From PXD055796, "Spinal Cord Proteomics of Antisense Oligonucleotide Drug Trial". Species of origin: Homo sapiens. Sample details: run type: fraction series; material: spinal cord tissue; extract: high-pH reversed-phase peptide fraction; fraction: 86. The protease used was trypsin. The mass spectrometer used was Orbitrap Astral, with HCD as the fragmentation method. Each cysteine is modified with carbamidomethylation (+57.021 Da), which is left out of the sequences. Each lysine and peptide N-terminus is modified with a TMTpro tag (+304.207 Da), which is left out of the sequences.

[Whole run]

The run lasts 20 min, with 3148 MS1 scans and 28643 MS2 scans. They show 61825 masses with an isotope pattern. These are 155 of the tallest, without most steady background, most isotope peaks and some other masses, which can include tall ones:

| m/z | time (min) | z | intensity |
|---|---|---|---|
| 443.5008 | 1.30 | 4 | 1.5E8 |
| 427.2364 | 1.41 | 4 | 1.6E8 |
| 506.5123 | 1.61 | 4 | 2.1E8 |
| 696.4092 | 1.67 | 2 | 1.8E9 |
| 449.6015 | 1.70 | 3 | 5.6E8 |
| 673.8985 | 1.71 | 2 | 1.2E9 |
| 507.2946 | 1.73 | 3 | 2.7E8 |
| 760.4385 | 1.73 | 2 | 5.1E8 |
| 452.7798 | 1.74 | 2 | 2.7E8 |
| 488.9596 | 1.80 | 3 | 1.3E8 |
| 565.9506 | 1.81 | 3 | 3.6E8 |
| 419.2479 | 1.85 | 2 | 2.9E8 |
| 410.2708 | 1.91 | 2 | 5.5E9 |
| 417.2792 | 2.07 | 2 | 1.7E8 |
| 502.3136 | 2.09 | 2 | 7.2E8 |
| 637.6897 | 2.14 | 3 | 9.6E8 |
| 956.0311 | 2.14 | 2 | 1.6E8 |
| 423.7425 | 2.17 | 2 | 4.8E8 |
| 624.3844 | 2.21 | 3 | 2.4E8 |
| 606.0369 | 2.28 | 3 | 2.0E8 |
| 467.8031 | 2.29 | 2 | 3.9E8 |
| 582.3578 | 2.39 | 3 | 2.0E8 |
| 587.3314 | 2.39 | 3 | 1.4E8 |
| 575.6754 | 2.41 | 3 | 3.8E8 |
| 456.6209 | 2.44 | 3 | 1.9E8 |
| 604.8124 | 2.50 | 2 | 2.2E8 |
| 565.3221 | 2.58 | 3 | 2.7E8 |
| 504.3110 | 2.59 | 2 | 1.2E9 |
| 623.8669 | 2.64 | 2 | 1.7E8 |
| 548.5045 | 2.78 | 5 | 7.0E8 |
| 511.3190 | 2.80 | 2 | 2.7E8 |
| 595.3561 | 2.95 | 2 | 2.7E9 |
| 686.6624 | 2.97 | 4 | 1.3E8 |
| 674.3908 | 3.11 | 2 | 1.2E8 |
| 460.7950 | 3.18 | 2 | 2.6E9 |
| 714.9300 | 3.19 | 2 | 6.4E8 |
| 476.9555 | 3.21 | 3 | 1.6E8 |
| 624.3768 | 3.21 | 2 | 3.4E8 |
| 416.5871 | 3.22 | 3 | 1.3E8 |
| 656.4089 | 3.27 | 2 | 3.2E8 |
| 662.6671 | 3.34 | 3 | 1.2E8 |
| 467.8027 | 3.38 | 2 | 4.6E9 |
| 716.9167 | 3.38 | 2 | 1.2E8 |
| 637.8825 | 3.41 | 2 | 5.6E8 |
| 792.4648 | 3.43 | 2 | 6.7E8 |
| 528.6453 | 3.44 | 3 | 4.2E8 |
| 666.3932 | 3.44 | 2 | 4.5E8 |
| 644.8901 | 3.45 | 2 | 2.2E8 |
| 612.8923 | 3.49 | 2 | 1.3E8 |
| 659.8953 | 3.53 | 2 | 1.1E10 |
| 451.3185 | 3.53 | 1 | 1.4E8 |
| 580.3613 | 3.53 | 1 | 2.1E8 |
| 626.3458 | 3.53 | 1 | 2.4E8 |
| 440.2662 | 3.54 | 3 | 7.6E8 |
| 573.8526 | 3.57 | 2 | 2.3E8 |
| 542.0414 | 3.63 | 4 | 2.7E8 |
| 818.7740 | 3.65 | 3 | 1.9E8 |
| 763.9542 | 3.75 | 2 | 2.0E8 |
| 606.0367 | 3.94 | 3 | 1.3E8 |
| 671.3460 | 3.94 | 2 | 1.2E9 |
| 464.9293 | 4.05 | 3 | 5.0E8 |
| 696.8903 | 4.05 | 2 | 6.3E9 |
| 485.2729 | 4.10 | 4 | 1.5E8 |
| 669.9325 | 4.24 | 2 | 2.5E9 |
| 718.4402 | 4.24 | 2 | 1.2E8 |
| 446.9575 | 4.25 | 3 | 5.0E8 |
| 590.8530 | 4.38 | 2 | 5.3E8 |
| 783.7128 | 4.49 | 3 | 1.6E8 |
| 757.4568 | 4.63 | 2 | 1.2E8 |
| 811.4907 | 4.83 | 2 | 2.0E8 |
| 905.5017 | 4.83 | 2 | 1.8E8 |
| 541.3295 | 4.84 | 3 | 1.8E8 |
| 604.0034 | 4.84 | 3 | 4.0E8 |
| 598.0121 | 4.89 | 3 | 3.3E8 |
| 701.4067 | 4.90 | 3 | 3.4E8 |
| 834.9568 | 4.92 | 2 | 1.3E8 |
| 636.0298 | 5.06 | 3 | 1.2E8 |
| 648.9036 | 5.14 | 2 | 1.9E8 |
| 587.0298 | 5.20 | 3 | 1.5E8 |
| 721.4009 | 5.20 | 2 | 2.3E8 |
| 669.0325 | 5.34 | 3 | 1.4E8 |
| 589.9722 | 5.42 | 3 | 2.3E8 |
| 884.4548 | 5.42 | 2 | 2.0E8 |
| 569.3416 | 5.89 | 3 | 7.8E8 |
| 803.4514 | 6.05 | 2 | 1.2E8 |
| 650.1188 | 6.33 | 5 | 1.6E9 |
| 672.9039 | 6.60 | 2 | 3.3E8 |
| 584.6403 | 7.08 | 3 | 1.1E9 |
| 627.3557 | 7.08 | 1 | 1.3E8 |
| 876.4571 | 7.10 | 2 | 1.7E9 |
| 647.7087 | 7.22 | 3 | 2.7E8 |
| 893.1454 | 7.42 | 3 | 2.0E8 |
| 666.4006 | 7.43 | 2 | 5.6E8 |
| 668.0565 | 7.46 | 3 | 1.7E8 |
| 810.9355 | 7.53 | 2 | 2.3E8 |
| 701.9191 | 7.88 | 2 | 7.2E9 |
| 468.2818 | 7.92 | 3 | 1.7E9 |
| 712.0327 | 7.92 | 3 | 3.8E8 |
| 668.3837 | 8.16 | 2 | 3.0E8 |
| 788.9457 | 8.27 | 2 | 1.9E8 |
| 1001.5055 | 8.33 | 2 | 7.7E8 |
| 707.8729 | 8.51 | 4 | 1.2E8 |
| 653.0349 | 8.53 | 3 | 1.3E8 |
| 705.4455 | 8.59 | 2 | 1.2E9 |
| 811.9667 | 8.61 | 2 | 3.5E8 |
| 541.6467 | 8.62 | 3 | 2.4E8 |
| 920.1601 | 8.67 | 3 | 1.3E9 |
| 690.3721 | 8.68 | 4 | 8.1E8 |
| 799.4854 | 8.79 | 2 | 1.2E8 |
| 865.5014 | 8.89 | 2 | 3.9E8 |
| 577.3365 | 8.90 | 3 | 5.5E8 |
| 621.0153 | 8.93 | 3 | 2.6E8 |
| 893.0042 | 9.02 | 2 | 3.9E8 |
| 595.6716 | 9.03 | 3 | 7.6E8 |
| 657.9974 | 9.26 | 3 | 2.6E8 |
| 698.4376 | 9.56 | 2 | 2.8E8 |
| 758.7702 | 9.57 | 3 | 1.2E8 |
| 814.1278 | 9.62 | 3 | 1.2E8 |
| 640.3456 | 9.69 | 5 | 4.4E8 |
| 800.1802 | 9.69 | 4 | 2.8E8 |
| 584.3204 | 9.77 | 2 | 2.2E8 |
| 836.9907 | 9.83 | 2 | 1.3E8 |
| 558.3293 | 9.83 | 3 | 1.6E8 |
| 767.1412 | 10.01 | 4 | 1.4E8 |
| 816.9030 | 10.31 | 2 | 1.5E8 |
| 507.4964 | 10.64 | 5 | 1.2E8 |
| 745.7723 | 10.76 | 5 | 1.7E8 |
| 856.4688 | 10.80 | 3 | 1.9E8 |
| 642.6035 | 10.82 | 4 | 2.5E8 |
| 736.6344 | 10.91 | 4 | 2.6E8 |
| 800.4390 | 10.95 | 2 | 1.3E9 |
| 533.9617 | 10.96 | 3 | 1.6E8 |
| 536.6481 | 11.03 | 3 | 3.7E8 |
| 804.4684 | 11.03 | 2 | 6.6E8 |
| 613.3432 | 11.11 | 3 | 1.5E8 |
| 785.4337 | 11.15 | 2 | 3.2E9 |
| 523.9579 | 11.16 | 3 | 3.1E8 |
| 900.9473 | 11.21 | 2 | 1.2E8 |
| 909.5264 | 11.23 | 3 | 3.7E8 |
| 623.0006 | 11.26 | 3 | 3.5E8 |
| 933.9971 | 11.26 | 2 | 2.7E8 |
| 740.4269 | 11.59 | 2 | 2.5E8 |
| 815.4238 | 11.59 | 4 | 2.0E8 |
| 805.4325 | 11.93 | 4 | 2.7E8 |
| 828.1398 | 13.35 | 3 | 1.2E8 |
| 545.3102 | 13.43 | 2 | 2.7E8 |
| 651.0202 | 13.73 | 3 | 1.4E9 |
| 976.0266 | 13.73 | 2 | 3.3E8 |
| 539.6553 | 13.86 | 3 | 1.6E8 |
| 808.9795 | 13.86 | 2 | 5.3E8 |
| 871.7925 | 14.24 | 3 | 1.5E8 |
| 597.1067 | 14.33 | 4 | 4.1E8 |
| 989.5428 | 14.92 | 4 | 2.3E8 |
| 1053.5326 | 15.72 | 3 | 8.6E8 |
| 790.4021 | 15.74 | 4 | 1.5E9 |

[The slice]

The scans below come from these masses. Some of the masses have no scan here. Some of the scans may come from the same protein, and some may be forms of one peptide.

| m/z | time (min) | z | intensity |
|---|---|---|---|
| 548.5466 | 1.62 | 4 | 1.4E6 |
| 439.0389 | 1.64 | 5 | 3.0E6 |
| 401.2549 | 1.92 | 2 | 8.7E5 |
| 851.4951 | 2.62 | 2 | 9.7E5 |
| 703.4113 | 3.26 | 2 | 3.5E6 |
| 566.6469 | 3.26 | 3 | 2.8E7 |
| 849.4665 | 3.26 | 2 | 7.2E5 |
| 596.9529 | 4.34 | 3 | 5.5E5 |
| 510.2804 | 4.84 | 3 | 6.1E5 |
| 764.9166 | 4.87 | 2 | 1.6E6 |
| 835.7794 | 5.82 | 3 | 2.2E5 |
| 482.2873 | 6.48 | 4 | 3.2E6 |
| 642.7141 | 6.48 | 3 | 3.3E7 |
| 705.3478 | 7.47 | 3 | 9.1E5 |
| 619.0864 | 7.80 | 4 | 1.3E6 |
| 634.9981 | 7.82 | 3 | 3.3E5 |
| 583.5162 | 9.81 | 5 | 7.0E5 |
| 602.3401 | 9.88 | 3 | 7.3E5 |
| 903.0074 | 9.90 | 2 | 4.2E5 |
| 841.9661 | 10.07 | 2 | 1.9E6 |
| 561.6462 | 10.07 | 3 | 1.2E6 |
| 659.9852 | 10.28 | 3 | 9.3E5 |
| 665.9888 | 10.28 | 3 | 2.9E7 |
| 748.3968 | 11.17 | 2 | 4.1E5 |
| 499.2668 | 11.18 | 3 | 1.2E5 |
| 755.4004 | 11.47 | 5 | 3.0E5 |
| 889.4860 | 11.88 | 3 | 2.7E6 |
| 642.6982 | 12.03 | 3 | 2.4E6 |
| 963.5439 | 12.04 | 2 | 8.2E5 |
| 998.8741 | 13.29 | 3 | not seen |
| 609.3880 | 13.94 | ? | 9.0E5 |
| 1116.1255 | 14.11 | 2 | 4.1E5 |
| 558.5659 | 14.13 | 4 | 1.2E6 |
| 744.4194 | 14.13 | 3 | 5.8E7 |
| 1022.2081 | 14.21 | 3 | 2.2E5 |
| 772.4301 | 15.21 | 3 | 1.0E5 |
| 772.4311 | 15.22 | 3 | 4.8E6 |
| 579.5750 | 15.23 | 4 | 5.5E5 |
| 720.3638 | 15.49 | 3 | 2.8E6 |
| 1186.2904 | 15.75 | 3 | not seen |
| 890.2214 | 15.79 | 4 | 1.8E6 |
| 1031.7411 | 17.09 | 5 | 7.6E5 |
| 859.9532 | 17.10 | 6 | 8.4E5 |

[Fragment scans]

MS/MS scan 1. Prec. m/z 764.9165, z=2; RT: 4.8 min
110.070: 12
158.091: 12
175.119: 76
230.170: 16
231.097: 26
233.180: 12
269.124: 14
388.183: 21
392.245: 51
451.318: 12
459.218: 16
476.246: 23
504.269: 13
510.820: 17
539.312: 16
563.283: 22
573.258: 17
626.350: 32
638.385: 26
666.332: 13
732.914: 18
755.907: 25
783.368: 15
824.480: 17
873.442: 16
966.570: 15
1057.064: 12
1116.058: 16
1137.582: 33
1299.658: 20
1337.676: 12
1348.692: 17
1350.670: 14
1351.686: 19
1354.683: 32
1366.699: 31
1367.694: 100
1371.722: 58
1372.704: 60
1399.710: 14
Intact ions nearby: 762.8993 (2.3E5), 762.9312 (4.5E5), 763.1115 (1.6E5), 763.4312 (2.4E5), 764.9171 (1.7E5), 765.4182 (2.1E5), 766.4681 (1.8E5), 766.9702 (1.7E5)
Ions assigned:
175.119 → y1
476.246 → y4
563.283 → y5
1137.582 → y11
392.245 → b1
539.312 → b2
638.385 → b3
824.480 → b5
966.570 → b7
158.091 → y1-17
388.183 → y3-17
459.218 → y4-17
873.442 → y9-18
755.907 → precursor-18(2+)
Best match: SFVVSAASATER, probability 0.99

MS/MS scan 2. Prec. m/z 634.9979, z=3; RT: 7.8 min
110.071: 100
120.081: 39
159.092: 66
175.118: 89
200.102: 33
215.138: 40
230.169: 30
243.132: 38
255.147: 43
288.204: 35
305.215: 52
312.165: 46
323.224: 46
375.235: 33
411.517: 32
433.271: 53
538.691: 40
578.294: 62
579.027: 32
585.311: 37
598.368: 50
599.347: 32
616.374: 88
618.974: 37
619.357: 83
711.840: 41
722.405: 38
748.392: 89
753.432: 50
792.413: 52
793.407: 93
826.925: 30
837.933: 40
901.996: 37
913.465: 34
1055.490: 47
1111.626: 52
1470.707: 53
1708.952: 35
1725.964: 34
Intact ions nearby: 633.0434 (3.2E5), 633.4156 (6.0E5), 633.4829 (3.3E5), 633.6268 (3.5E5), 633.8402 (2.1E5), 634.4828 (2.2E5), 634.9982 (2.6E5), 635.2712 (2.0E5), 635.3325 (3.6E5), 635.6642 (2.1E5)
Ions assigned:
175.118 → y1
288.204 → y2
375.235 → y3
616.374 → y5
753.432 → y6
913.465 → y7
578.294 → y9(2+)
1470.707 → y11
433.271 → b1
619.357 → b2
748.392 → b3
598.368 → y5-18
599.347 → y5-17
215.138 → internal EL-28
243.132 → internal EL
110.071 → imm. H
159.092 → imm. W
305.215 → cleaved tag
Best match: QWEELCHQLSLR, probability 0.99

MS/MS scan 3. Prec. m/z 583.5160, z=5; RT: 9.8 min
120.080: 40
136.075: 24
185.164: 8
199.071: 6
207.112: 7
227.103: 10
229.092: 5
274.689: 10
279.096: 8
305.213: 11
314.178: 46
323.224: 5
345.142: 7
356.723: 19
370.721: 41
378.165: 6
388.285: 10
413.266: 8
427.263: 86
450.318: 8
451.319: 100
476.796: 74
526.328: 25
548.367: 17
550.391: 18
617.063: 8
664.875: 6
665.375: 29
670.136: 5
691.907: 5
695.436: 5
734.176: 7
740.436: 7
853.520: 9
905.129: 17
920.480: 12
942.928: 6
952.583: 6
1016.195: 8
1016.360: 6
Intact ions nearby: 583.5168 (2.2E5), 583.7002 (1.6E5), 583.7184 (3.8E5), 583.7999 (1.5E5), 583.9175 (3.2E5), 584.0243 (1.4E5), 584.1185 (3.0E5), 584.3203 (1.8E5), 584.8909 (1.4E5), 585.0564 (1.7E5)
Ions assigned:
451.319 → y1
550.391 → y2
314.178 → b4(2+)
740.436 → b5
370.721 → b5(2+)
853.520 → b6
427.263 → b6(2+)
952.583 → b7
476.796 → b7(2+)
526.328 → b8(2+)
665.375 → b10(2+)
229.092 → internal NN
279.096 → internal YD
345.142 → internal TDQ
378.165 → internal VYD
120.080 → imm. F
136.075 → imm. Y
305.213 → cleaved tag
Best match: GAHGIIVVYDVTDQESFNNVK, probability 0.90

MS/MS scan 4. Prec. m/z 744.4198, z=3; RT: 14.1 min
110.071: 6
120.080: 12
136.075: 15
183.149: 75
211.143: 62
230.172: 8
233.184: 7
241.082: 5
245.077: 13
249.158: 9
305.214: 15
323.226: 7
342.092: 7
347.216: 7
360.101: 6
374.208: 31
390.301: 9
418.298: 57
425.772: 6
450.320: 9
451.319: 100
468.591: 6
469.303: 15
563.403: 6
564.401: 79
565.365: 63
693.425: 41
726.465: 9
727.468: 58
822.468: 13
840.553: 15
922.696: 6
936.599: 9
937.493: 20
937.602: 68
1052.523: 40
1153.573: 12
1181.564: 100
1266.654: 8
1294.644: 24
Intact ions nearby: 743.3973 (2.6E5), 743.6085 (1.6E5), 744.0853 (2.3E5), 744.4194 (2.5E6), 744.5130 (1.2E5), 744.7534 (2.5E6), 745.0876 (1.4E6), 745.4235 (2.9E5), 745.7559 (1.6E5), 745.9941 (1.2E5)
Ions assigned:
451.319 → y1
564.401 → y2
727.468 → y3
840.553 → y4
937.602 → y5
469.303 → y5(2+)
418.298 → b1
565.365 → b2
693.425 → b3
822.468 → b4
937.493 → b5
1052.523 → b6
1181.564 → b7
1294.644 → b8
390.301 → a1
1153.573 → a7
1266.654 → a8
183.149 → internal IP-28
211.143 → internal IP
245.077 → internal ED
342.092 → internal EDD-18
360.101 → internal EDD
374.208 → internal PLY
120.080 → imm. F
136.075 → imm. Y
305.214 → cleaved tag
Best match: LFQEDDEIPLYLK, probability 0.99

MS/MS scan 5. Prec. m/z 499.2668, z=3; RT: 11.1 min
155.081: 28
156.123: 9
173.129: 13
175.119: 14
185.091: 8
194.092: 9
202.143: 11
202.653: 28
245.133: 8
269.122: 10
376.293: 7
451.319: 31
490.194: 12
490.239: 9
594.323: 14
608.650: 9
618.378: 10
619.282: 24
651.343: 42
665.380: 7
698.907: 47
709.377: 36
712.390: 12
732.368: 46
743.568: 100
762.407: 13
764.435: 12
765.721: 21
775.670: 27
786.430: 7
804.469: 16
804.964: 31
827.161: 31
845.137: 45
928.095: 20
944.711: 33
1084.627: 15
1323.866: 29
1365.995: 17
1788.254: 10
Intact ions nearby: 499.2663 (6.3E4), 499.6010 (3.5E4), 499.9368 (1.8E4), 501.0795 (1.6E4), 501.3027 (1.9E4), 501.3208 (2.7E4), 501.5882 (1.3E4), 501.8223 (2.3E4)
Ions assigned:
175.119 → y1
490.239 → y3
619.282 → y4
732.368 → y5
651.343 → b3
764.435 → b4
Best match: VCSLLEEWR, probability 0.99

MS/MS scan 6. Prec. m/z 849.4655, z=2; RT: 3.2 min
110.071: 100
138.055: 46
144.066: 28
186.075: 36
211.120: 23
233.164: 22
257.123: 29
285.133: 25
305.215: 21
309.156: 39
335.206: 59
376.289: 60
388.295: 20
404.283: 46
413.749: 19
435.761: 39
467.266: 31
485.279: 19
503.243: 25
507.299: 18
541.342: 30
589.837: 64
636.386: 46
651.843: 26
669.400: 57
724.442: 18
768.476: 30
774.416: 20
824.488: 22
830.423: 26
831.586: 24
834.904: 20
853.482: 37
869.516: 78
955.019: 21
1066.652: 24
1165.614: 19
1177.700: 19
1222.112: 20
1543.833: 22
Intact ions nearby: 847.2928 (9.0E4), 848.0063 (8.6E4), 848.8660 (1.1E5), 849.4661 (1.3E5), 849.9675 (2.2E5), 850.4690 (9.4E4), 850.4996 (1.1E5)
Ions assigned:
404.283 → b1
541.342 → b2
669.400 → b3
768.476 → b4
869.516 → b5
376.289 → a1
110.071 → imm. H
305.215 → cleaved tag
Best match: VHQVTPQTHFIS, probability 0.90

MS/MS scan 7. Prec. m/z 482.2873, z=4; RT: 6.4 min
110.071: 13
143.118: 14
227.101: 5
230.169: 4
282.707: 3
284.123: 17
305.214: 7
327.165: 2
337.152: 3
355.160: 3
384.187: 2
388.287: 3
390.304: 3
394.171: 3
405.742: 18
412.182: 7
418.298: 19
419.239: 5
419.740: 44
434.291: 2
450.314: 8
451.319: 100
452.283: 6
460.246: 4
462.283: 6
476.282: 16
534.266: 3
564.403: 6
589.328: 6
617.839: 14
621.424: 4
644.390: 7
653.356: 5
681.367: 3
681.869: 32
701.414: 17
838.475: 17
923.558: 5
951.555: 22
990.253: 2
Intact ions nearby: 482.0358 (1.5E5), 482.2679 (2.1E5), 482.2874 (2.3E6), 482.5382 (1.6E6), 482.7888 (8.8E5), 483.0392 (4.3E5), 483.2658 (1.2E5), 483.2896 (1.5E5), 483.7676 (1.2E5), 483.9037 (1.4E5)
Ions assigned:
451.319 → y1
564.403 → y2
282.707 → y2(2+)
621.424 → y3
418.298 → b1
644.390 → b3
701.414 → b4
838.475 → b5
419.740 → b5(2+)
951.555 → b6
476.282 → b6(2+)
589.328 → b8(2+)
617.839 → b9(2+)
653.356 → b10(2+)
681.869 → b11(2+)
434.291 → y1-17
390.304 → a1
923.558 → a6
227.101 → internal PE
284.123 → internal PEG
355.160 → internal PEGA
412.182 → internal PEGAG
534.266 → internal PEGHL
110.071 → imm. H
305.214 → cleaved tag
Best match: LPEGHLPEGAGLK, probability 0.99

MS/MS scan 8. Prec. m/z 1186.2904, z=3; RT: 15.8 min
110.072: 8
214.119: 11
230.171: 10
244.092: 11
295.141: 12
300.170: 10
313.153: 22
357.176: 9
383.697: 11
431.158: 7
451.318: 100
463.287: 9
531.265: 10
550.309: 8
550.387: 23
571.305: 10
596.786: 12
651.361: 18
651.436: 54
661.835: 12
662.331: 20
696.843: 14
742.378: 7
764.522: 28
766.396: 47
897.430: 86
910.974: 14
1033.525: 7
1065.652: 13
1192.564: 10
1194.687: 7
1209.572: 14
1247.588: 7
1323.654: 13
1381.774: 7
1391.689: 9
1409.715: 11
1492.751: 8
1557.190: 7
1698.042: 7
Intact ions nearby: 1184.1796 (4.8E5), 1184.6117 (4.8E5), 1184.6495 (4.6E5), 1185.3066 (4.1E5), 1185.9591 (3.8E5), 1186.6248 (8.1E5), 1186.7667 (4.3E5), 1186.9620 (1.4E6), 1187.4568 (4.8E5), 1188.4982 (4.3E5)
Ions assigned:
451.318 → y1
550.387 → y2
651.436 → y3
764.522 → y4
1065.652 → y7
1194.687 → y8
463.287 → b2
550.309 → b3
651.361 → b4
766.396 → b5
897.430 → b6
1209.572 → b9
1409.715 → b11
1192.564 → b9-17
1391.689 → b11-18
214.119 → internal VN
244.092 → internal DQ
295.141 → internal PSQ-18
300.170 → internal LW
313.153 → internal PSQ
357.176 → internal DQL
431.158 → internal WED
Best match: ASSTDMPSQISVVNVDQLWEDSVLTVK, probability 0.99

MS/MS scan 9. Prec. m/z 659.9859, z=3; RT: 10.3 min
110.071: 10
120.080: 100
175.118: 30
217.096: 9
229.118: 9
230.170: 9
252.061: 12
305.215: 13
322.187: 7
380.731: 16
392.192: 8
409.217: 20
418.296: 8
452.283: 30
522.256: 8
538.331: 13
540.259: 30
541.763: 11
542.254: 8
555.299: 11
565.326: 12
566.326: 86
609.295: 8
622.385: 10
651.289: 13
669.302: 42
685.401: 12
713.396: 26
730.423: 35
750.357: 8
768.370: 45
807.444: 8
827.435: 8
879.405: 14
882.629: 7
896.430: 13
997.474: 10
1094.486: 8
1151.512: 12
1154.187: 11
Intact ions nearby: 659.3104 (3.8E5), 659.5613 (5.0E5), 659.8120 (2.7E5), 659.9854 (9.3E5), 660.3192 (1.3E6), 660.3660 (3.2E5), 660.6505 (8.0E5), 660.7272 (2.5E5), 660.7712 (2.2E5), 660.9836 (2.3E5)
Ions assigned:
175.118 → y1
322.187 → y2
409.217 → y3
540.259 → y4
669.302 → y5
768.370 → y6
896.430 → y7
997.474 → y8
1094.486 → y9
1151.512 → y10
452.283 → b1
566.326 → b2
713.396 → b3
827.435 → b4
392.192 → y3-17
651.289 → y5-18
750.357 → y6-18
879.405 → y7-17
538.331 → a2
685.401 → a3
229.118 → internal VE
120.080 → imm. F
305.215 → cleaved tag
Best match: FNFNGD[Dehydrated]TQVEMSFR, probability 0.80; or FNFNGDT[Dehydrated]QVEMSFR, probability 0.05
Localization is not certain.

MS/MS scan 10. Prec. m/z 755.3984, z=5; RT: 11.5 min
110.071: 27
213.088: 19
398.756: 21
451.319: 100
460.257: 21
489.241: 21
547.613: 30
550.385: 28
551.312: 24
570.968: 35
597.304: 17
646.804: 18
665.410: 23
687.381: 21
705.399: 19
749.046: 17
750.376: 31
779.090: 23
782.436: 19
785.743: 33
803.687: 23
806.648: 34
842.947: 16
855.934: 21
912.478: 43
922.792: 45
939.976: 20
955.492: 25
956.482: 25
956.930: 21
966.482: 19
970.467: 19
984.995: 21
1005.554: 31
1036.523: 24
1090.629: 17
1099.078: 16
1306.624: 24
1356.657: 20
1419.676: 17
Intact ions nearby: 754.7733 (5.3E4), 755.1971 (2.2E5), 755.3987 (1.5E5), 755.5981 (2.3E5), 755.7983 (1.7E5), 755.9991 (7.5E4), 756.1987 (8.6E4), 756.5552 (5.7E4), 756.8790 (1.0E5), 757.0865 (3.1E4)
Ions assigned:
451.319 → y1
550.385 → y2
665.410 → y3
489.241 → b5(2+)
705.399 → b6(2+)
855.934 → b9(2+)
570.968 → b9(3+)
912.478 → b10(2+)
922.792 → b18(3+)
1036.523 → b21(3+)
966.482 → y14-17(2+)
110.071 → imm. H
Best match: HFEQMKDDAIVCNIGHFDVEIDVK as its M+1 isotope, probability 0.90

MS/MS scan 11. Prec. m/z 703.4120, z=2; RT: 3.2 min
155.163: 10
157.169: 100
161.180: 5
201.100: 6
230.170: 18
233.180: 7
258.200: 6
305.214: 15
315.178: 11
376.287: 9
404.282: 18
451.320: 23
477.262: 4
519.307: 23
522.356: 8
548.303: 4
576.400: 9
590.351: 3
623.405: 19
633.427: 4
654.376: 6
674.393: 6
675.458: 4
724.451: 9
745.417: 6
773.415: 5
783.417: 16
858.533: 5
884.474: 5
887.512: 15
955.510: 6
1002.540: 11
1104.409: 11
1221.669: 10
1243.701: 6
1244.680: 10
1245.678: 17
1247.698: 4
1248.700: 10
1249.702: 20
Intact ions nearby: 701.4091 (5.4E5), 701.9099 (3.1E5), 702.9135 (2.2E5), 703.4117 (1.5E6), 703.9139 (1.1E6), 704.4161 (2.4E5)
Ions assigned:
451.320 → y1
522.356 → y2
623.405 → y3
724.451 → y4
887.512 → y5
1002.540 → y6
404.282 → b1
519.307 → b2
783.417 → b4
884.474 → b5
955.510 → b6
376.287 → a1
654.376 → a3
305.214 → cleaved tag
Best match: VDYTTAK, probability 0.99

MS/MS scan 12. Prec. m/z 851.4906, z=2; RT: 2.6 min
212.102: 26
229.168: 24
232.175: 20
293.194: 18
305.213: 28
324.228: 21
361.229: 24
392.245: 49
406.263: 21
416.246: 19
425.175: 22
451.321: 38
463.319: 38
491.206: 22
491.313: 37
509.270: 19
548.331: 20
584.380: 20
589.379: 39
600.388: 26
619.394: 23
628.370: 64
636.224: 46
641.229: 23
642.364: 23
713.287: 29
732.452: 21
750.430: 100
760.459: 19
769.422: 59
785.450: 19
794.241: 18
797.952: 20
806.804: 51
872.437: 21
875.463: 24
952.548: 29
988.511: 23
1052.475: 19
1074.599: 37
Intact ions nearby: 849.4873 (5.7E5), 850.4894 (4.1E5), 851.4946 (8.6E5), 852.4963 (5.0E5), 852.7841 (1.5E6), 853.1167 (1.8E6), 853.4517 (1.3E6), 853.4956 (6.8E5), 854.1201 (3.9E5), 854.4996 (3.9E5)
Ions assigned:
451.321 → y1
750.430 → y4
1074.599 → y7
392.245 → b1
491.313 → b2
628.370 → b3
952.548 → b6
548.331 → y2-18
463.319 → a2
509.270 → internal PNLPS
305.213 → cleaved tag
Best match: SVHPNLPSDK, probability 0.98

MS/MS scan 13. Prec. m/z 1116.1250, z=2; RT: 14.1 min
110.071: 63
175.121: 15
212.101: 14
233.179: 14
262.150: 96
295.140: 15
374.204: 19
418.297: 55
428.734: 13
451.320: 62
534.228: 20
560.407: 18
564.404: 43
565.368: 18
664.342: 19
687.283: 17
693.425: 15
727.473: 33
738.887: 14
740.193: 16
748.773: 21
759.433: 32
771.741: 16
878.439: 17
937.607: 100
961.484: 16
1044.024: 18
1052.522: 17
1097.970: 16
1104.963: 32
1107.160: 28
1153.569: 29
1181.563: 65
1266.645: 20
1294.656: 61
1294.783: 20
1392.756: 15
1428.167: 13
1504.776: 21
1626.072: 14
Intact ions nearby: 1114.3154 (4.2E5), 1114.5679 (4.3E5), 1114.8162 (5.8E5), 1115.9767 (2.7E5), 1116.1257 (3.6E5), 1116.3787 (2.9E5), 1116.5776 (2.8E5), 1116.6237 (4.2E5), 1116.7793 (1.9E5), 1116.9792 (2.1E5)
Same neutral mass as scan 4, in a different charge state and at about the same time. Shared peaks include scan 4's b3, b6, b7, b8, y1, y2, y3 and y5.
Ions assigned:
451.320 → y1
564.404 → y2
727.473 → y3
937.607 → y5
418.297 → b1
565.368 → b2
693.425 → b3
1052.522 → b6
1181.563 → b7
1294.656 → b8
1504.776 → b10
1392.756 → y9-17
1153.569 → a7
1266.645 → a8
374.204 → internal PLY
Best match: LFQEDDEIPLYLK, probability 0.99

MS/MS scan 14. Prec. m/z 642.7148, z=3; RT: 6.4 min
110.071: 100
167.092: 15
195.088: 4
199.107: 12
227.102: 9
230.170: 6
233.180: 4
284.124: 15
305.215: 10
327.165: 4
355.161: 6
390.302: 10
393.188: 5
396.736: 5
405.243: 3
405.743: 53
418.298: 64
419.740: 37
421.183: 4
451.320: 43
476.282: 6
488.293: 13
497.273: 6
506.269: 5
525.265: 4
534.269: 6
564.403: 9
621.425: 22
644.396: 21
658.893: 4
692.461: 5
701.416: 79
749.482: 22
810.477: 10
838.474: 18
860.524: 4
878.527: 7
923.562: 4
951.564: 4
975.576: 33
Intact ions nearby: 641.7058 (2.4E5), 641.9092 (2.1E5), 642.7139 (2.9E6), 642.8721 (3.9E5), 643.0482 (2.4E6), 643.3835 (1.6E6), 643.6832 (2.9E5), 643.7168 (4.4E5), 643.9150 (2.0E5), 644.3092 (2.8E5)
The same neutral mass as scan 7, at another charge and at about the same time. The peaks in common include scan 7's b4, b5, b5(2+), b6, b6(2+), y1, y2 and y3.
Ions assigned:
451.320 → y1
564.403 → y2
621.425 → y3
692.461 → y4
749.482 → y5
878.527 → y6
975.576 → y7
488.293 → y7(2+)
418.298 → b1
644.396 → b3
701.416 → b4
838.474 → b5
419.740 → b5(2+)
951.564 → b6
476.282 → b6(2+)
860.524 → y6-18
390.302 → a1
810.477 → a5
923.562 → a6
167.092 → internal GH-28
195.088 → internal GH
199.107 → internal PE-28
227.102 → internal PE
284.124 → internal PEG
355.161 → internal PEGA
421.183 → internal PEGH
525.265 → internal PEGAGL
534.269 → internal PEGHL
110.071 → imm. H
305.215 → cleaved tag
Best match: LPEGHLPEGAGLK, probability 0.99

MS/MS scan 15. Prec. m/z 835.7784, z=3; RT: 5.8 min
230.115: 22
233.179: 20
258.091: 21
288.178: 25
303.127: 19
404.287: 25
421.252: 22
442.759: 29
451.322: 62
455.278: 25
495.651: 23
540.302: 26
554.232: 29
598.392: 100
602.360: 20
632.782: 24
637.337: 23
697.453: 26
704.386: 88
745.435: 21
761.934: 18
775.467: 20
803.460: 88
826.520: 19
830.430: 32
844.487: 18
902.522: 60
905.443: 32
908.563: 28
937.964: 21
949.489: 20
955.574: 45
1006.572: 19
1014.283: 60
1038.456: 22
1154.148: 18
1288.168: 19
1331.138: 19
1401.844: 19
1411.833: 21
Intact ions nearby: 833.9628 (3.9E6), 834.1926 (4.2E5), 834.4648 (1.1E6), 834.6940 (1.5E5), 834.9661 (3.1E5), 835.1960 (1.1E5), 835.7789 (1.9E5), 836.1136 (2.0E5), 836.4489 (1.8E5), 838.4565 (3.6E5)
Ions assigned:
451.322 → y1
598.392 → y2
697.453 → y3
844.487 → y4
404.287 → b1
704.386 → b4
803.460 → b5
902.522 → b6
775.467 → a5
303.127 → internal QSS
Best match: VNGEVVQSSNTNQM[Oxidation]VFK, probability 0.99

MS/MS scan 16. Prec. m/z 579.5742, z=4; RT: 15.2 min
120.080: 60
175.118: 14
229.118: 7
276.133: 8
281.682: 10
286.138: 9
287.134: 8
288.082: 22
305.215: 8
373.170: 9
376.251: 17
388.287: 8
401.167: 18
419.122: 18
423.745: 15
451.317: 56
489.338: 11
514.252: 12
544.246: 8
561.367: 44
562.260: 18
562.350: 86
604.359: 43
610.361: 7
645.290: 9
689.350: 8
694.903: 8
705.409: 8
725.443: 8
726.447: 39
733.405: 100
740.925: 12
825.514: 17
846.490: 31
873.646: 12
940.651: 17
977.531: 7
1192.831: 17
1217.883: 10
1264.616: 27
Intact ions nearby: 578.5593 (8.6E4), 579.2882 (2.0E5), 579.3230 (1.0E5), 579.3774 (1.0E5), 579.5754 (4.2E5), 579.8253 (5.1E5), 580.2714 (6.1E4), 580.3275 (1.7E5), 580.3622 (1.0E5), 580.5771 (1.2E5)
Ions assigned:
451.317 → y1
726.447 → y3
825.514 → y4
376.251 → b1
489.338 → b2
604.359 → b3
733.405 → b4
846.490 → b5
977.531 → b6
1264.616 → b9
561.367 → y2-18
562.350 → y2-17
281.682 → y2-17(2+)
705.409 → a4
229.118 → internal LD
276.133 → internal FQ
286.138 → internal GDI
288.082 → internal DGD
401.167 → internal DGDI
419.122 → internal MDGD
120.080 → imm. F
305.215 → cleaved tag
Best match: ALDELMDGDIIVFQK, probability 0.99

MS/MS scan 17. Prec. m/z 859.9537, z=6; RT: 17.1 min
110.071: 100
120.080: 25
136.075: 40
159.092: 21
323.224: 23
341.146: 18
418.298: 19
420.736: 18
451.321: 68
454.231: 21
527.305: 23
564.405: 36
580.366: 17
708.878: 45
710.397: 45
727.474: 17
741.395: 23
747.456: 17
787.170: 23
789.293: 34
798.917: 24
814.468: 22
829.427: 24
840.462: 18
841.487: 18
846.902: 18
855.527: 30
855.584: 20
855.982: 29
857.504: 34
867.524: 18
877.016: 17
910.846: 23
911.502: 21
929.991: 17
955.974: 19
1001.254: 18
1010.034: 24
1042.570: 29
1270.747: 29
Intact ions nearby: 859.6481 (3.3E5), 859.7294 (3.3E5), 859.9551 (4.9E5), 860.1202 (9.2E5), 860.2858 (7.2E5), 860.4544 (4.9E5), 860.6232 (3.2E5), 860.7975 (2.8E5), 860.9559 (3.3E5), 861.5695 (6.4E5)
Ions assigned:
451.321 → y1
564.405 → y2
727.474 → y3
855.527 → y4
527.305 → b7(2+)
708.878 → b10(2+)
798.917 → b12-18(2+)
341.146 → internal PQD
454.231 → internal PQDI
110.071 → imm. H
120.080 → imm. F
136.075 → imm. Y
159.092 → imm. W
Best match: VVHQDVAFTDPTLDSTEINVPQDILGIWVDPIDSTYQYIK as its M+1 isotope, probability 0.60; or anything else, probability 0.40

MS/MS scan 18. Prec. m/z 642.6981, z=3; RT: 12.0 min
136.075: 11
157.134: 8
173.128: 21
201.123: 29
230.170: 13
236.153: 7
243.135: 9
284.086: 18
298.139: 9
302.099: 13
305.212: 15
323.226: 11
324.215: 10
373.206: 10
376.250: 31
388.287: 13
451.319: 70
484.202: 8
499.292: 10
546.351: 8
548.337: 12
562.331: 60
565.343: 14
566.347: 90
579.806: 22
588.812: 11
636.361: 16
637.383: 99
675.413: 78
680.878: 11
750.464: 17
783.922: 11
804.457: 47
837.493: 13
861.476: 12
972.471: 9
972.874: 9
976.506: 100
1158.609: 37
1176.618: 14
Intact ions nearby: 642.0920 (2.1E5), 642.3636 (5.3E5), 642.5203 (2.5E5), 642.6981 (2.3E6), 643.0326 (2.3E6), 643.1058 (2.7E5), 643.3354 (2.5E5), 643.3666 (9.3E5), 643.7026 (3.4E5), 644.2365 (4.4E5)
Ions assigned:
451.319 → y1
566.347 → y2
637.383 → y3
750.464 → y4
837.493 → y5
376.250 → b1
562.331 → b2
675.413 → b3
804.457 → b4
861.476 → b5
976.506 → b6
1176.618 → b8
548.337 → y2-18
1158.609 → b8-18
173.128 → internal LS-28
201.123 → internal LS
243.135 → internal LE
284.086 → internal EGD-18
302.099 → internal EGD
305.212 → cleaved tag
Best match: AWLEGDLSLADK, probability 0.99

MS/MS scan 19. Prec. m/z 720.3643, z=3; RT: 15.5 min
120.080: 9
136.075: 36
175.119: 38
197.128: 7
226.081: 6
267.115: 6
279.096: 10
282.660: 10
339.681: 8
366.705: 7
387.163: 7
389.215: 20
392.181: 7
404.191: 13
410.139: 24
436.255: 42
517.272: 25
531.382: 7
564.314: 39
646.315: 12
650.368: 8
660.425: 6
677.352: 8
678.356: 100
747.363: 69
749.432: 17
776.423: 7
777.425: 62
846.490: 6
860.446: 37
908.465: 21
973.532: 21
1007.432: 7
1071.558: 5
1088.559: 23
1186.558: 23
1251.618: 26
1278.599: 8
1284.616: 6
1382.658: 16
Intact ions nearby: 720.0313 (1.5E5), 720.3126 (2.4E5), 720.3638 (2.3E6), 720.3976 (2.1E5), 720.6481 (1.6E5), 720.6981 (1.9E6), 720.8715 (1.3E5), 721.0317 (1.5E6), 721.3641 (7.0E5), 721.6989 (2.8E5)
Ions assigned:
175.119 → y1
404.191 → y3
517.272 → y4
646.315 → y5
747.363 → y6
860.446 → y7
973.532 → y8
1088.559 → y9
1251.618 → y10
1382.658 → y11
436.255 → b1
564.314 → b2
678.356 → b3
777.425 → b4
908.465 → b5
1186.558 → b7
387.163 → y3-17
650.368 → a3
749.432 → a4
279.096 → internal YD
392.181 → internal YDL
410.139 → internal MYD
136.075 → imm. Y
Best match: MQNVMYDLITELNDR, probability 0.99

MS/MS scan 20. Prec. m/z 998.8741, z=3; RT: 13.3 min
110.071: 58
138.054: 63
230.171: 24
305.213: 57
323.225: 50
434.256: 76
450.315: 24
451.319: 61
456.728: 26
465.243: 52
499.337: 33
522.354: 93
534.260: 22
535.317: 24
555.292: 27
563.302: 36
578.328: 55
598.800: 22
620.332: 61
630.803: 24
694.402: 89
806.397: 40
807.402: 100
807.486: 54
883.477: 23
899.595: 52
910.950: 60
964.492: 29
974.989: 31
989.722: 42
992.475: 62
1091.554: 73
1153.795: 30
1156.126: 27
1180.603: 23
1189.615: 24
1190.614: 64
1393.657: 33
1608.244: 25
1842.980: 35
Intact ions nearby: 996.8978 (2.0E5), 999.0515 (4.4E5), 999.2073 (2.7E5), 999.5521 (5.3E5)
Ions assigned:
451.319 → y1
499.337 → y3(2+)
465.243 → b1
578.328 → b2
807.402 → b4
1180.603 → b7
305.213 → cleaved tag
Best match: CINDPYLEVLETMDNKK, probability 0.90

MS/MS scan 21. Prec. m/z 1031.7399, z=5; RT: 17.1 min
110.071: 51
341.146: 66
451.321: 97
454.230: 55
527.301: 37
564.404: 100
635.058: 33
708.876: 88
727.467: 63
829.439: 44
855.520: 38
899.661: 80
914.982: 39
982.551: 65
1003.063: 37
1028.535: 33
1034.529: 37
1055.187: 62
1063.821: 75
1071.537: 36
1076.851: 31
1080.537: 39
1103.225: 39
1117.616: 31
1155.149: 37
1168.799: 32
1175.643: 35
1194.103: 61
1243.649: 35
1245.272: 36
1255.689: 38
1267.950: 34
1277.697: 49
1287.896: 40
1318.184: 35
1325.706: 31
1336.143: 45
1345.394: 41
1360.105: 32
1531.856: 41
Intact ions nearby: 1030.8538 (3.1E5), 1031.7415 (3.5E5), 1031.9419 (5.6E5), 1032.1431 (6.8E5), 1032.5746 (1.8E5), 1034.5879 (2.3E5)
Ions assigned:
451.321 → y1
564.404 → y2
727.467 → y3
855.520 → y4
1531.856 → y10
982.551 → b6
527.301 → b7(2+)
708.876 → b10(2+)
1080.537 → b17(2+)
1194.103 → b19(2+)
1243.649 → b20(2+)
1277.697 → y19-17(2+)
1325.706 → y20-18(2+)
1071.537 → b17-18(2+)
341.146 → internal PQD
454.230 → internal PQDI
110.071 → imm. H
Best match: VVHQDVAFTDPTLDSTEINVPQDILGIWVDPIDSTYQYIK as its M+1 isotope, probability 0.80; or VVHQDVAFTDPTLDSTEINVPQ[Deamidated]DILGIWVDPIDSTYQYIK, probability 0.05
The extra dalton could be deamidation or an isotope peak.

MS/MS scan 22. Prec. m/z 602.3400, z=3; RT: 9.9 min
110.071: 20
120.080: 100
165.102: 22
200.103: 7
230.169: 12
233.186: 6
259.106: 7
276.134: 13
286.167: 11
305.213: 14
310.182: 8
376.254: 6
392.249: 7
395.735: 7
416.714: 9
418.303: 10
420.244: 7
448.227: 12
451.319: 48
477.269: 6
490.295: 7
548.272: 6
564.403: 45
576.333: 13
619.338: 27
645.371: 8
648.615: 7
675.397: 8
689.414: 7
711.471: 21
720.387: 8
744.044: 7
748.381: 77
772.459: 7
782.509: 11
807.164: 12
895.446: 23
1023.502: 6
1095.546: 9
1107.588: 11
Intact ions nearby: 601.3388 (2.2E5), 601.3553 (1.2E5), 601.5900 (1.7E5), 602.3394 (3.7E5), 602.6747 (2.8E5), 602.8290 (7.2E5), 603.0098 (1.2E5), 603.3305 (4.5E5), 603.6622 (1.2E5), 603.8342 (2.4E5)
Ions assigned:
451.319 → y1
564.403 → y2
711.471 → y3
782.509 → y4
376.254 → b1
490.295 → b2
619.338 → b3
748.381 → b4
895.446 → b5
1023.502 → b6
720.387 → a4
200.103 → internal QA
276.134 → internal FQ
120.080 → imm. F
305.213 → cleaved tag
Best match: ANEEFQAFLK, probability 0.99

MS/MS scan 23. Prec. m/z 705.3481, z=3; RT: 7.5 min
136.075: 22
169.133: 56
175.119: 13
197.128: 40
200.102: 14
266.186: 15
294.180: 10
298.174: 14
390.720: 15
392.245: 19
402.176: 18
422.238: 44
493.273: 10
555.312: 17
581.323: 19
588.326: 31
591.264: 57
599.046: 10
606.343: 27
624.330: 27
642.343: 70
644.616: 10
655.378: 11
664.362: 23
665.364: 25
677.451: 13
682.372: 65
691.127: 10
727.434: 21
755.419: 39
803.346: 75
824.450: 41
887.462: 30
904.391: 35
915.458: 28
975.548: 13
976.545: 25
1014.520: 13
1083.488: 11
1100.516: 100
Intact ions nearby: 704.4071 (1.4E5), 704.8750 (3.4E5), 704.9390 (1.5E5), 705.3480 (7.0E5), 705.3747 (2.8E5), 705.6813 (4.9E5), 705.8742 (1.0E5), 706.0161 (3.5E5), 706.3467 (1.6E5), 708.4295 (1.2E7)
Ions assigned:
175.119 → y1
591.264 → y6
803.346 → y8
402.176 → y8(2+)
904.391 → y9
1100.516 → y11
392.245 → b1
555.312 → b2
642.343 → b3
755.419 → b4
915.458 → b5
1014.520 → b6
1083.488 → y11-17
624.330 → b3-18
727.434 → a4
887.462 → a5
169.133 → internal VP-28
197.128 → internal VP
298.174 → internal PVT
136.075 → imm. Y
Best match: SYSLCVPVTPDAGCGAR, probability 0.99

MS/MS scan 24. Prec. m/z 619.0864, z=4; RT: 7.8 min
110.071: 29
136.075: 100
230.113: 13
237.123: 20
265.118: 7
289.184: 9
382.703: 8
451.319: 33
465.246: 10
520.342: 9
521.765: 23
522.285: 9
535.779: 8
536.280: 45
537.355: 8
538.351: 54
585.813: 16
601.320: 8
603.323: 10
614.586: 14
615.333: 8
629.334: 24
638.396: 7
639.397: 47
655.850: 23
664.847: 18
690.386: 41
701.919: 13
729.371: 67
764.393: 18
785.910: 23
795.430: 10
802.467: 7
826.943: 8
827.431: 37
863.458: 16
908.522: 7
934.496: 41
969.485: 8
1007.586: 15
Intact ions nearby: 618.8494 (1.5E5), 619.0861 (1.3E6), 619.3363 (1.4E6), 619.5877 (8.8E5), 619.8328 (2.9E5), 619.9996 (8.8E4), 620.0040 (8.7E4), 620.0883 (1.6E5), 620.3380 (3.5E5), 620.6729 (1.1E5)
Ions assigned:
451.319 → y1
538.351 → y2
639.397 → y3
802.467 → y4
465.246 → b1
764.393 → b4
863.458 → b5
934.496 → b6
536.280 → b7(2+)
585.813 → b8(2+)
629.334 → b9(2+)
664.847 → b10(2+)
729.371 → b11(2+)
785.910 → b12(2+)
520.342 → y2-18
655.850 → b10-18(2+)
827.431 → b13-18(2+)
614.586 → precursor-18(4+)
237.123 → internal TY-28
265.118 → internal TY
110.071 → imm. H
136.075 → imm. Y
Best match: CIGEVAHVSAEITYTSK, probability 0.99

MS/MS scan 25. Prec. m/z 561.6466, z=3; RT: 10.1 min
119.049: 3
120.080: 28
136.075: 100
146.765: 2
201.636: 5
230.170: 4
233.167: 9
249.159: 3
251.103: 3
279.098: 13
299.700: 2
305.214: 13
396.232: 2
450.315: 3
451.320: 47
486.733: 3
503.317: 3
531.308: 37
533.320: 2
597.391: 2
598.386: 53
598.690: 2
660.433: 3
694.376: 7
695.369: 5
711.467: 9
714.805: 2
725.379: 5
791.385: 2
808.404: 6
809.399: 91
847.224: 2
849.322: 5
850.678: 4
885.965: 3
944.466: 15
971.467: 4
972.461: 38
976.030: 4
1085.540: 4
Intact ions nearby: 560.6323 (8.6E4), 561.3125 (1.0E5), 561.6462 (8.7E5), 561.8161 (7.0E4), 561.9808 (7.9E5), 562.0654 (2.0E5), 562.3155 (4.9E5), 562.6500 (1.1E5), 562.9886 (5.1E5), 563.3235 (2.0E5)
Ions assigned:
451.320 → y1
598.386 → y2
299.700 → y2(2+)
711.467 → y3
531.308 → b2
694.376 → b3
809.399 → b4
972.461 → b5
1085.540 → b6
791.385 → b4-18
503.317 → a2
944.466 → a5
251.103 → internal YD-28
279.098 → internal YD
120.080 → imm. F
136.075 → imm. Y
305.214 → cleaved tag
Best match: PEYDYLFK, probability 0.99

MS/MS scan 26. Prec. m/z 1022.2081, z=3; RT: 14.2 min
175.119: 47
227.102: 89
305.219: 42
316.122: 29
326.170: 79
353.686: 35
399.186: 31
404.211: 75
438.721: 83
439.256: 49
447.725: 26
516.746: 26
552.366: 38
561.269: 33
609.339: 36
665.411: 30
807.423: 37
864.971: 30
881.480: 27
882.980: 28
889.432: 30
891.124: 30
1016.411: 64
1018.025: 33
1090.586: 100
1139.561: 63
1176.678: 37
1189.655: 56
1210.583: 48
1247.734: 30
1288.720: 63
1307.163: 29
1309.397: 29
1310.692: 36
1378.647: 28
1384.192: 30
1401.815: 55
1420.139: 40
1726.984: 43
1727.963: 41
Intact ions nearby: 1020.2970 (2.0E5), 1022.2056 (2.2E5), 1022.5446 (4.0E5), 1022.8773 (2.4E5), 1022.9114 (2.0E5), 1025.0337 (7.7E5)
Ions assigned:
175.119 → y1
1090.586 → y9
1189.655 → y10
1288.720 → y11
1401.815 → y12
1726.984 → y15
807.423 → b5
1139.561 → b9
1210.583 → b10
326.170 → internal PEV
439.256 → internal PEVI
Best match: SQDATSSSAAQPEVIVVPLYLVNTDR, probability 0.90

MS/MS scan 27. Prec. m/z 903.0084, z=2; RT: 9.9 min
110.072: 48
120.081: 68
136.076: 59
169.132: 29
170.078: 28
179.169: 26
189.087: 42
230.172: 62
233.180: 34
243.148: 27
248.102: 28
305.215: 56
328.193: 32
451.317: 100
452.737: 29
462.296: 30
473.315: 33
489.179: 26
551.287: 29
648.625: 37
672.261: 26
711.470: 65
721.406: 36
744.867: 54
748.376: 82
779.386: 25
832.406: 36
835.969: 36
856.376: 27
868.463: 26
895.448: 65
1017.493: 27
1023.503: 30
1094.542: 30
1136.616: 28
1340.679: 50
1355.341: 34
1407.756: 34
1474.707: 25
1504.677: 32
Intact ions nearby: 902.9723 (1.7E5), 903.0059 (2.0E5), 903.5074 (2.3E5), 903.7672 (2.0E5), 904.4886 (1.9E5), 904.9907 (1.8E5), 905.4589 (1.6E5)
Same neutral mass as scan 22, at another charge and at about the same time. Recurring here: scan 22's b4, b5, b6, y1 and y3.
Ions assigned:
451.317 → y1
711.470 → y3
748.376 → b4
895.448 → b5
1023.503 → b6
1094.542 → b7
462.296 → a2
120.081 → imm. F
305.215 → cleaved tag
Best match: ANEEFQAFLK, probability 0.95

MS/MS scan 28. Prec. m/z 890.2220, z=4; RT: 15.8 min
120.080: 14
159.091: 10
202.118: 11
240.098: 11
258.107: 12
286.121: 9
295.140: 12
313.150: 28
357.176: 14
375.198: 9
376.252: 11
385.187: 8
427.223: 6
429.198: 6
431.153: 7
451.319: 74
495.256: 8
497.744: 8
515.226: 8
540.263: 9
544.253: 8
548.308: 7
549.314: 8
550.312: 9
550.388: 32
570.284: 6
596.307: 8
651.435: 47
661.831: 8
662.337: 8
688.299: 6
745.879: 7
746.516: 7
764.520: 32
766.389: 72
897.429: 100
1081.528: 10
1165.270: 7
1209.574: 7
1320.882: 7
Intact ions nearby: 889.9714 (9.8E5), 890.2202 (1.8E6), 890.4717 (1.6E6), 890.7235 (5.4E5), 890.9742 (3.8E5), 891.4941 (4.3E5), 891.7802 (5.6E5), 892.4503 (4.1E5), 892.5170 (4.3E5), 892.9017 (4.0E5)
Ions assigned:
451.319 → y1
550.388 → y2
651.435 → y3
764.520 → y4
376.252 → b1
550.312 → b3
766.389 → b5
897.429 → b6
1209.574 → b9
746.516 → y4-18
295.140 → internal PSQ-18
313.150 → internal PSQ
357.176 → internal DQL
431.153 → internal WED
159.091 → imm. W
Best match: ASSTDMPSQISVVNVDQLWEDSVLTVK as its M+1 isotope, probability 0.90

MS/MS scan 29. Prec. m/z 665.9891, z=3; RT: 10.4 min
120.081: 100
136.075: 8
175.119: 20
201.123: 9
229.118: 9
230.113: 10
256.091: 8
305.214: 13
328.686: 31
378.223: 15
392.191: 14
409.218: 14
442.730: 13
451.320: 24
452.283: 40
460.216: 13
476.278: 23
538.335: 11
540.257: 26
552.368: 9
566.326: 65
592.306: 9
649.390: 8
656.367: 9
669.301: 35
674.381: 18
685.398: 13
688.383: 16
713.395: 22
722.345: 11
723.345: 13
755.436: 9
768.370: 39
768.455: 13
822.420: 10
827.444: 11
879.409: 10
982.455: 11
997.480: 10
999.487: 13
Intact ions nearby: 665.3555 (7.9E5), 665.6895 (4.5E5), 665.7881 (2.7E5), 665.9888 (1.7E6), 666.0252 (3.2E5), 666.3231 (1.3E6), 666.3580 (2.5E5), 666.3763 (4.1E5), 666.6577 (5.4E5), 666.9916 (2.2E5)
Ions assigned:
175.119 → y1
409.218 → y3
540.257 → y4
669.301 → y5
768.370 → y6
997.480 → y8
452.283 → b1
566.326 → b2
713.395 → b3
827.444 → b4
999.487 → b6
392.191 → y3-17
879.409 → y7-17
982.455 → b6-17
538.335 → a2
685.398 → a3
201.123 → internal VE-28
229.118 → internal VE
230.113 → internal TQ
120.081 → imm. F
305.214 → cleaved tag
Best match: FNFNGDTQVEMSFR, probability 0.99

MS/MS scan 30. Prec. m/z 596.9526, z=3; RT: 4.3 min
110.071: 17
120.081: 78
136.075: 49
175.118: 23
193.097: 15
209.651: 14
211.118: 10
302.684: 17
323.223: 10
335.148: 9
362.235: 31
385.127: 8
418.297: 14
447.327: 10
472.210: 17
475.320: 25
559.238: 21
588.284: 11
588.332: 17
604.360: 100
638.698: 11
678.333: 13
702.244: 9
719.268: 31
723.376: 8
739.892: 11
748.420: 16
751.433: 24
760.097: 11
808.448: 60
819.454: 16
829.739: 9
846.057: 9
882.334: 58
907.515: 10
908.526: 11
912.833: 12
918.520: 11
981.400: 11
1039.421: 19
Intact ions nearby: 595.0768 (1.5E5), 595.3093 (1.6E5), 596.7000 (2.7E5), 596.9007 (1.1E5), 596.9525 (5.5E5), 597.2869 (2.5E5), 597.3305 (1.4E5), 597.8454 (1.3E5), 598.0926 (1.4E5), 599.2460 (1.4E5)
Ions assigned:
175.118 → y1
335.148 → y2
472.210 → y3
559.238 → y4
719.268 → y5
882.334 → y6
981.400 → y7
362.235 → b1
475.320 → b2
604.360 → b3
751.433 → b4
808.448 → b5
907.515 → b6
702.244 → y5-17
447.327 → a2
385.127 → internal CSH
110.071 → imm. H
120.081 → imm. F
136.075 → imm. Y
908.526 → b6 13C
Best match: GIEFGVYCSHCR, probability 0.99

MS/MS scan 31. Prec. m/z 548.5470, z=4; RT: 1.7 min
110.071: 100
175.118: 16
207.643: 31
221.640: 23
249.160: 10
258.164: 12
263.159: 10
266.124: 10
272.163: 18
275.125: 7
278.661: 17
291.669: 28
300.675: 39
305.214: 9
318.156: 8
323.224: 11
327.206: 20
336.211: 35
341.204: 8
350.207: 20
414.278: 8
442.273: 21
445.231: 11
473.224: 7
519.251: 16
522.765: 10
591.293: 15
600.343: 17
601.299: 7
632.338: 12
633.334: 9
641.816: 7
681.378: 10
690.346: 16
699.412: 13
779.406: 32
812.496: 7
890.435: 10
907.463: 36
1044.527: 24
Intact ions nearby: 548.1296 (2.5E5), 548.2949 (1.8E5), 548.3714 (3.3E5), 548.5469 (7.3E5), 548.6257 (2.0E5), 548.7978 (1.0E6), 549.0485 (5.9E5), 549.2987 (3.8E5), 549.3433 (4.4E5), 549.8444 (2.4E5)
Ions assigned:
175.118 → y1
519.251 → y4
632.338 → y5
779.406 → y6
907.463 → y7
1044.527 → y8
522.765 → y8(2+)
591.293 → y9(2+)
641.816 → y10(2+)
690.346 → y11(2+)
442.273 → b1
221.640 → b1(2+)
272.163 → b2(2+)
600.343 → b3
300.675 → b3(2+)
699.412 → b4
350.207 → b4(2+)
812.496 → b5
890.435 → y7-17
445.231 → y7-18(2+)
263.159 → b2-18(2+)
291.669 → b3-18(2+)
341.204 → b4-18(2+)
414.278 → a1
266.124 → internal HQ
275.125 → internal HH
473.224 → internal PTHH
110.071 → imm. H
305.214 → cleaved tag
Best match: HTGVIPTHHQFITNER, probability 0.99

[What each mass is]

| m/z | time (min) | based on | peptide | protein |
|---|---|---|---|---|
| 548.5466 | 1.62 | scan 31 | HTGVIPTHHQFITNER | SORBS1 |
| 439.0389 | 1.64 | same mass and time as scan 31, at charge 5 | HTGVIPTHHQFITNER | SORBS1 |
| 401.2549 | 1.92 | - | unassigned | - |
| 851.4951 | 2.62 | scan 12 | SVHPNLPSDK | SORBS1 |
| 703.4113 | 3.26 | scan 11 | VDYTTAK | RAB1A |
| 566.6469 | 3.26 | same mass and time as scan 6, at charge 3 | VHQVTPQTHFIS | PITHD1 |
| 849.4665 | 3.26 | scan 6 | VHQVTPQTHFIS | PITHD1 |
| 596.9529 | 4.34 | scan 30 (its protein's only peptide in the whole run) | GIEFGVYCSHCR | WDR59 (rests on one peptide) |
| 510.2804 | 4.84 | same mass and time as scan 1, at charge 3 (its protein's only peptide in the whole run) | SFVVSAASATER | PLEKHF1 (rests on one peptide) |
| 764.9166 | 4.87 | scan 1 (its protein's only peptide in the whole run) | SFVVSAASATER | PLEKHF1 (rests on one peptide) |
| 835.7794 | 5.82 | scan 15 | VNGEVVQSSNTNQM[Oxidation]VFK | FAHD2B |
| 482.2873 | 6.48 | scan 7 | LPEGHLPEGAGLK | AHNAK2 |
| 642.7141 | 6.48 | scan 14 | LPEGHLPEGAGLK | AHNAK2 |
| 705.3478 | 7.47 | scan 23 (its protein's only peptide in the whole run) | SYSLCVPVTPDAGCGAR | CMPK2 (rests on one peptide) |
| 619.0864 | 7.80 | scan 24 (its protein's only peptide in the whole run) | CIGEVAHVSAEITYTSK | ACOT7 (or a close relative) (rests on one peptide) |
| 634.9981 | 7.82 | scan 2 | QWEELCHQLSLR | SYNE1 |
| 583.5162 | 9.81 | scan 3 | GAHGIIVVYDVTDQESFNNVK | RAB1A |
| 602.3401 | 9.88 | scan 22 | ANEEFQAFLK | SYNE1 |
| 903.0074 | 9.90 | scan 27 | ANEEFQAFLK | SYNE1 |
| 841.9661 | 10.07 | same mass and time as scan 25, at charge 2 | PEYDYLFK | RAB1A (or a close relative) |
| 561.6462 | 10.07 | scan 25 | PEYDYLFK | RAB1A (or a close relative) |
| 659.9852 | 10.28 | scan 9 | FNFNGD[Dehydrated]TQVEMSFR (site uncertain) | SORBS1 |
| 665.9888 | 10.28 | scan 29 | FNFNGDTQVEMSFR | SORBS1 |
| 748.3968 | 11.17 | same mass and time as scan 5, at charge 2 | VCSLLEEWR | SYNE1 |
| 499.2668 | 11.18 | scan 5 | VCSLLEEWR | SYNE1 |
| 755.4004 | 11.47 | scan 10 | HFEQMKDDAIVCNIGHFDVEIDVK as its M+1 isotope | AHCY |
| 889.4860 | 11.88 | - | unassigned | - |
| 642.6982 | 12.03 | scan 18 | AWLEGDLSLADK | AHNAK2 |
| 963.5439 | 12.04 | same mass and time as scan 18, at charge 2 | AWLEGDLSLADK | AHNAK2 |
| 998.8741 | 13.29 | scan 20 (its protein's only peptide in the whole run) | CINDPYLEVLETMDNKK | CLCN6 (rests on one peptide) |
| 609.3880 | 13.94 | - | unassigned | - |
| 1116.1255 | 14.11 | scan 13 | LFQEDDEIPLYLK | COX7A2 |
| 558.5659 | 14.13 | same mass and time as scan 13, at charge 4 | LFQEDDEIPLYLK | COX7A2 |
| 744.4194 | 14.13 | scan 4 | LFQEDDEIPLYLK | COX7A2 |
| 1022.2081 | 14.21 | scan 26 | SQDATSSSAAQPEVIVVPLYLVNTDR | SORBS1 |
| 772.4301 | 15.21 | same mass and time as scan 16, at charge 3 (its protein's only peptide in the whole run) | ALDELMDGDIIVFQK | USP7 (rests on one peptide) |
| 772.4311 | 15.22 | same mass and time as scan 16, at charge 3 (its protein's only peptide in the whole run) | ALDELMDGDIIVFQK | USP7 (rests on one peptide) |
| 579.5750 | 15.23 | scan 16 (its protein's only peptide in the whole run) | ALDELMDGDIIVFQK | USP7 (rests on one peptide) |
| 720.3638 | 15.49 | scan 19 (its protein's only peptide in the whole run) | MQNVMYDLITELNDR | KCNN3 (rests on one peptide) |
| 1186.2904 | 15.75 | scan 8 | ASSTDMPSQISVVNVDQLWEDSVLTVK | AHNAK2 |
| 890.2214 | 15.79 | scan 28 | ASSTDMPSQISVVNVDQLWEDSVLTVK as its M+1 isotope | AHNAK2 |
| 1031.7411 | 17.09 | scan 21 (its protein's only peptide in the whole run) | VVHQDVAFTDPTLDSTEINVPQDILGIWVDPIDSTYQYIK as its M+1 isotope (uncertain) | INPP1 (rests on one peptide) |
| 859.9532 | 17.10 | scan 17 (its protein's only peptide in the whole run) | VVHQDVAFTDPTLDSTEINVPQDILGIWVDPIDSTYQYIK as its M+1 isotope (uncertain) | INPP1, if the peptide is right (rests on one peptide) |

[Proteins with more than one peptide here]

- Scans 2, 5, 22 and 27: 3 peptides of Nesprin-1 (SYNE1, Q8NF91). These scans cover residues 2492-2501, 7760-7771 and 8534-8542 of its 8797 residues.
- Scans 3, 11 and 25: 3 peptides of Ras-related protein Rab-1A (RAB1A, P62820). These scans cover residues 6-13, 83-103 and 134-140 of its 205 residues. 1 of the peptides could also come from a close relative.
- Scans 7, 8, 14, 18 and 28: 3 peptides of Protein AHNAK2 (AHNAK2, Q8IVF2). These scans cover residues 978-989, 1066-1078 and 5359-5385 of its 5795 residues.
- Scans 9, 12, 26, 29 and 31: 4 peptides of Sorbin and SH3 domain-containing protein 1 (SORBS1, Q9BX66). These scans cover residues 136-171, 761-776 and 876-889 of its 1292 residues.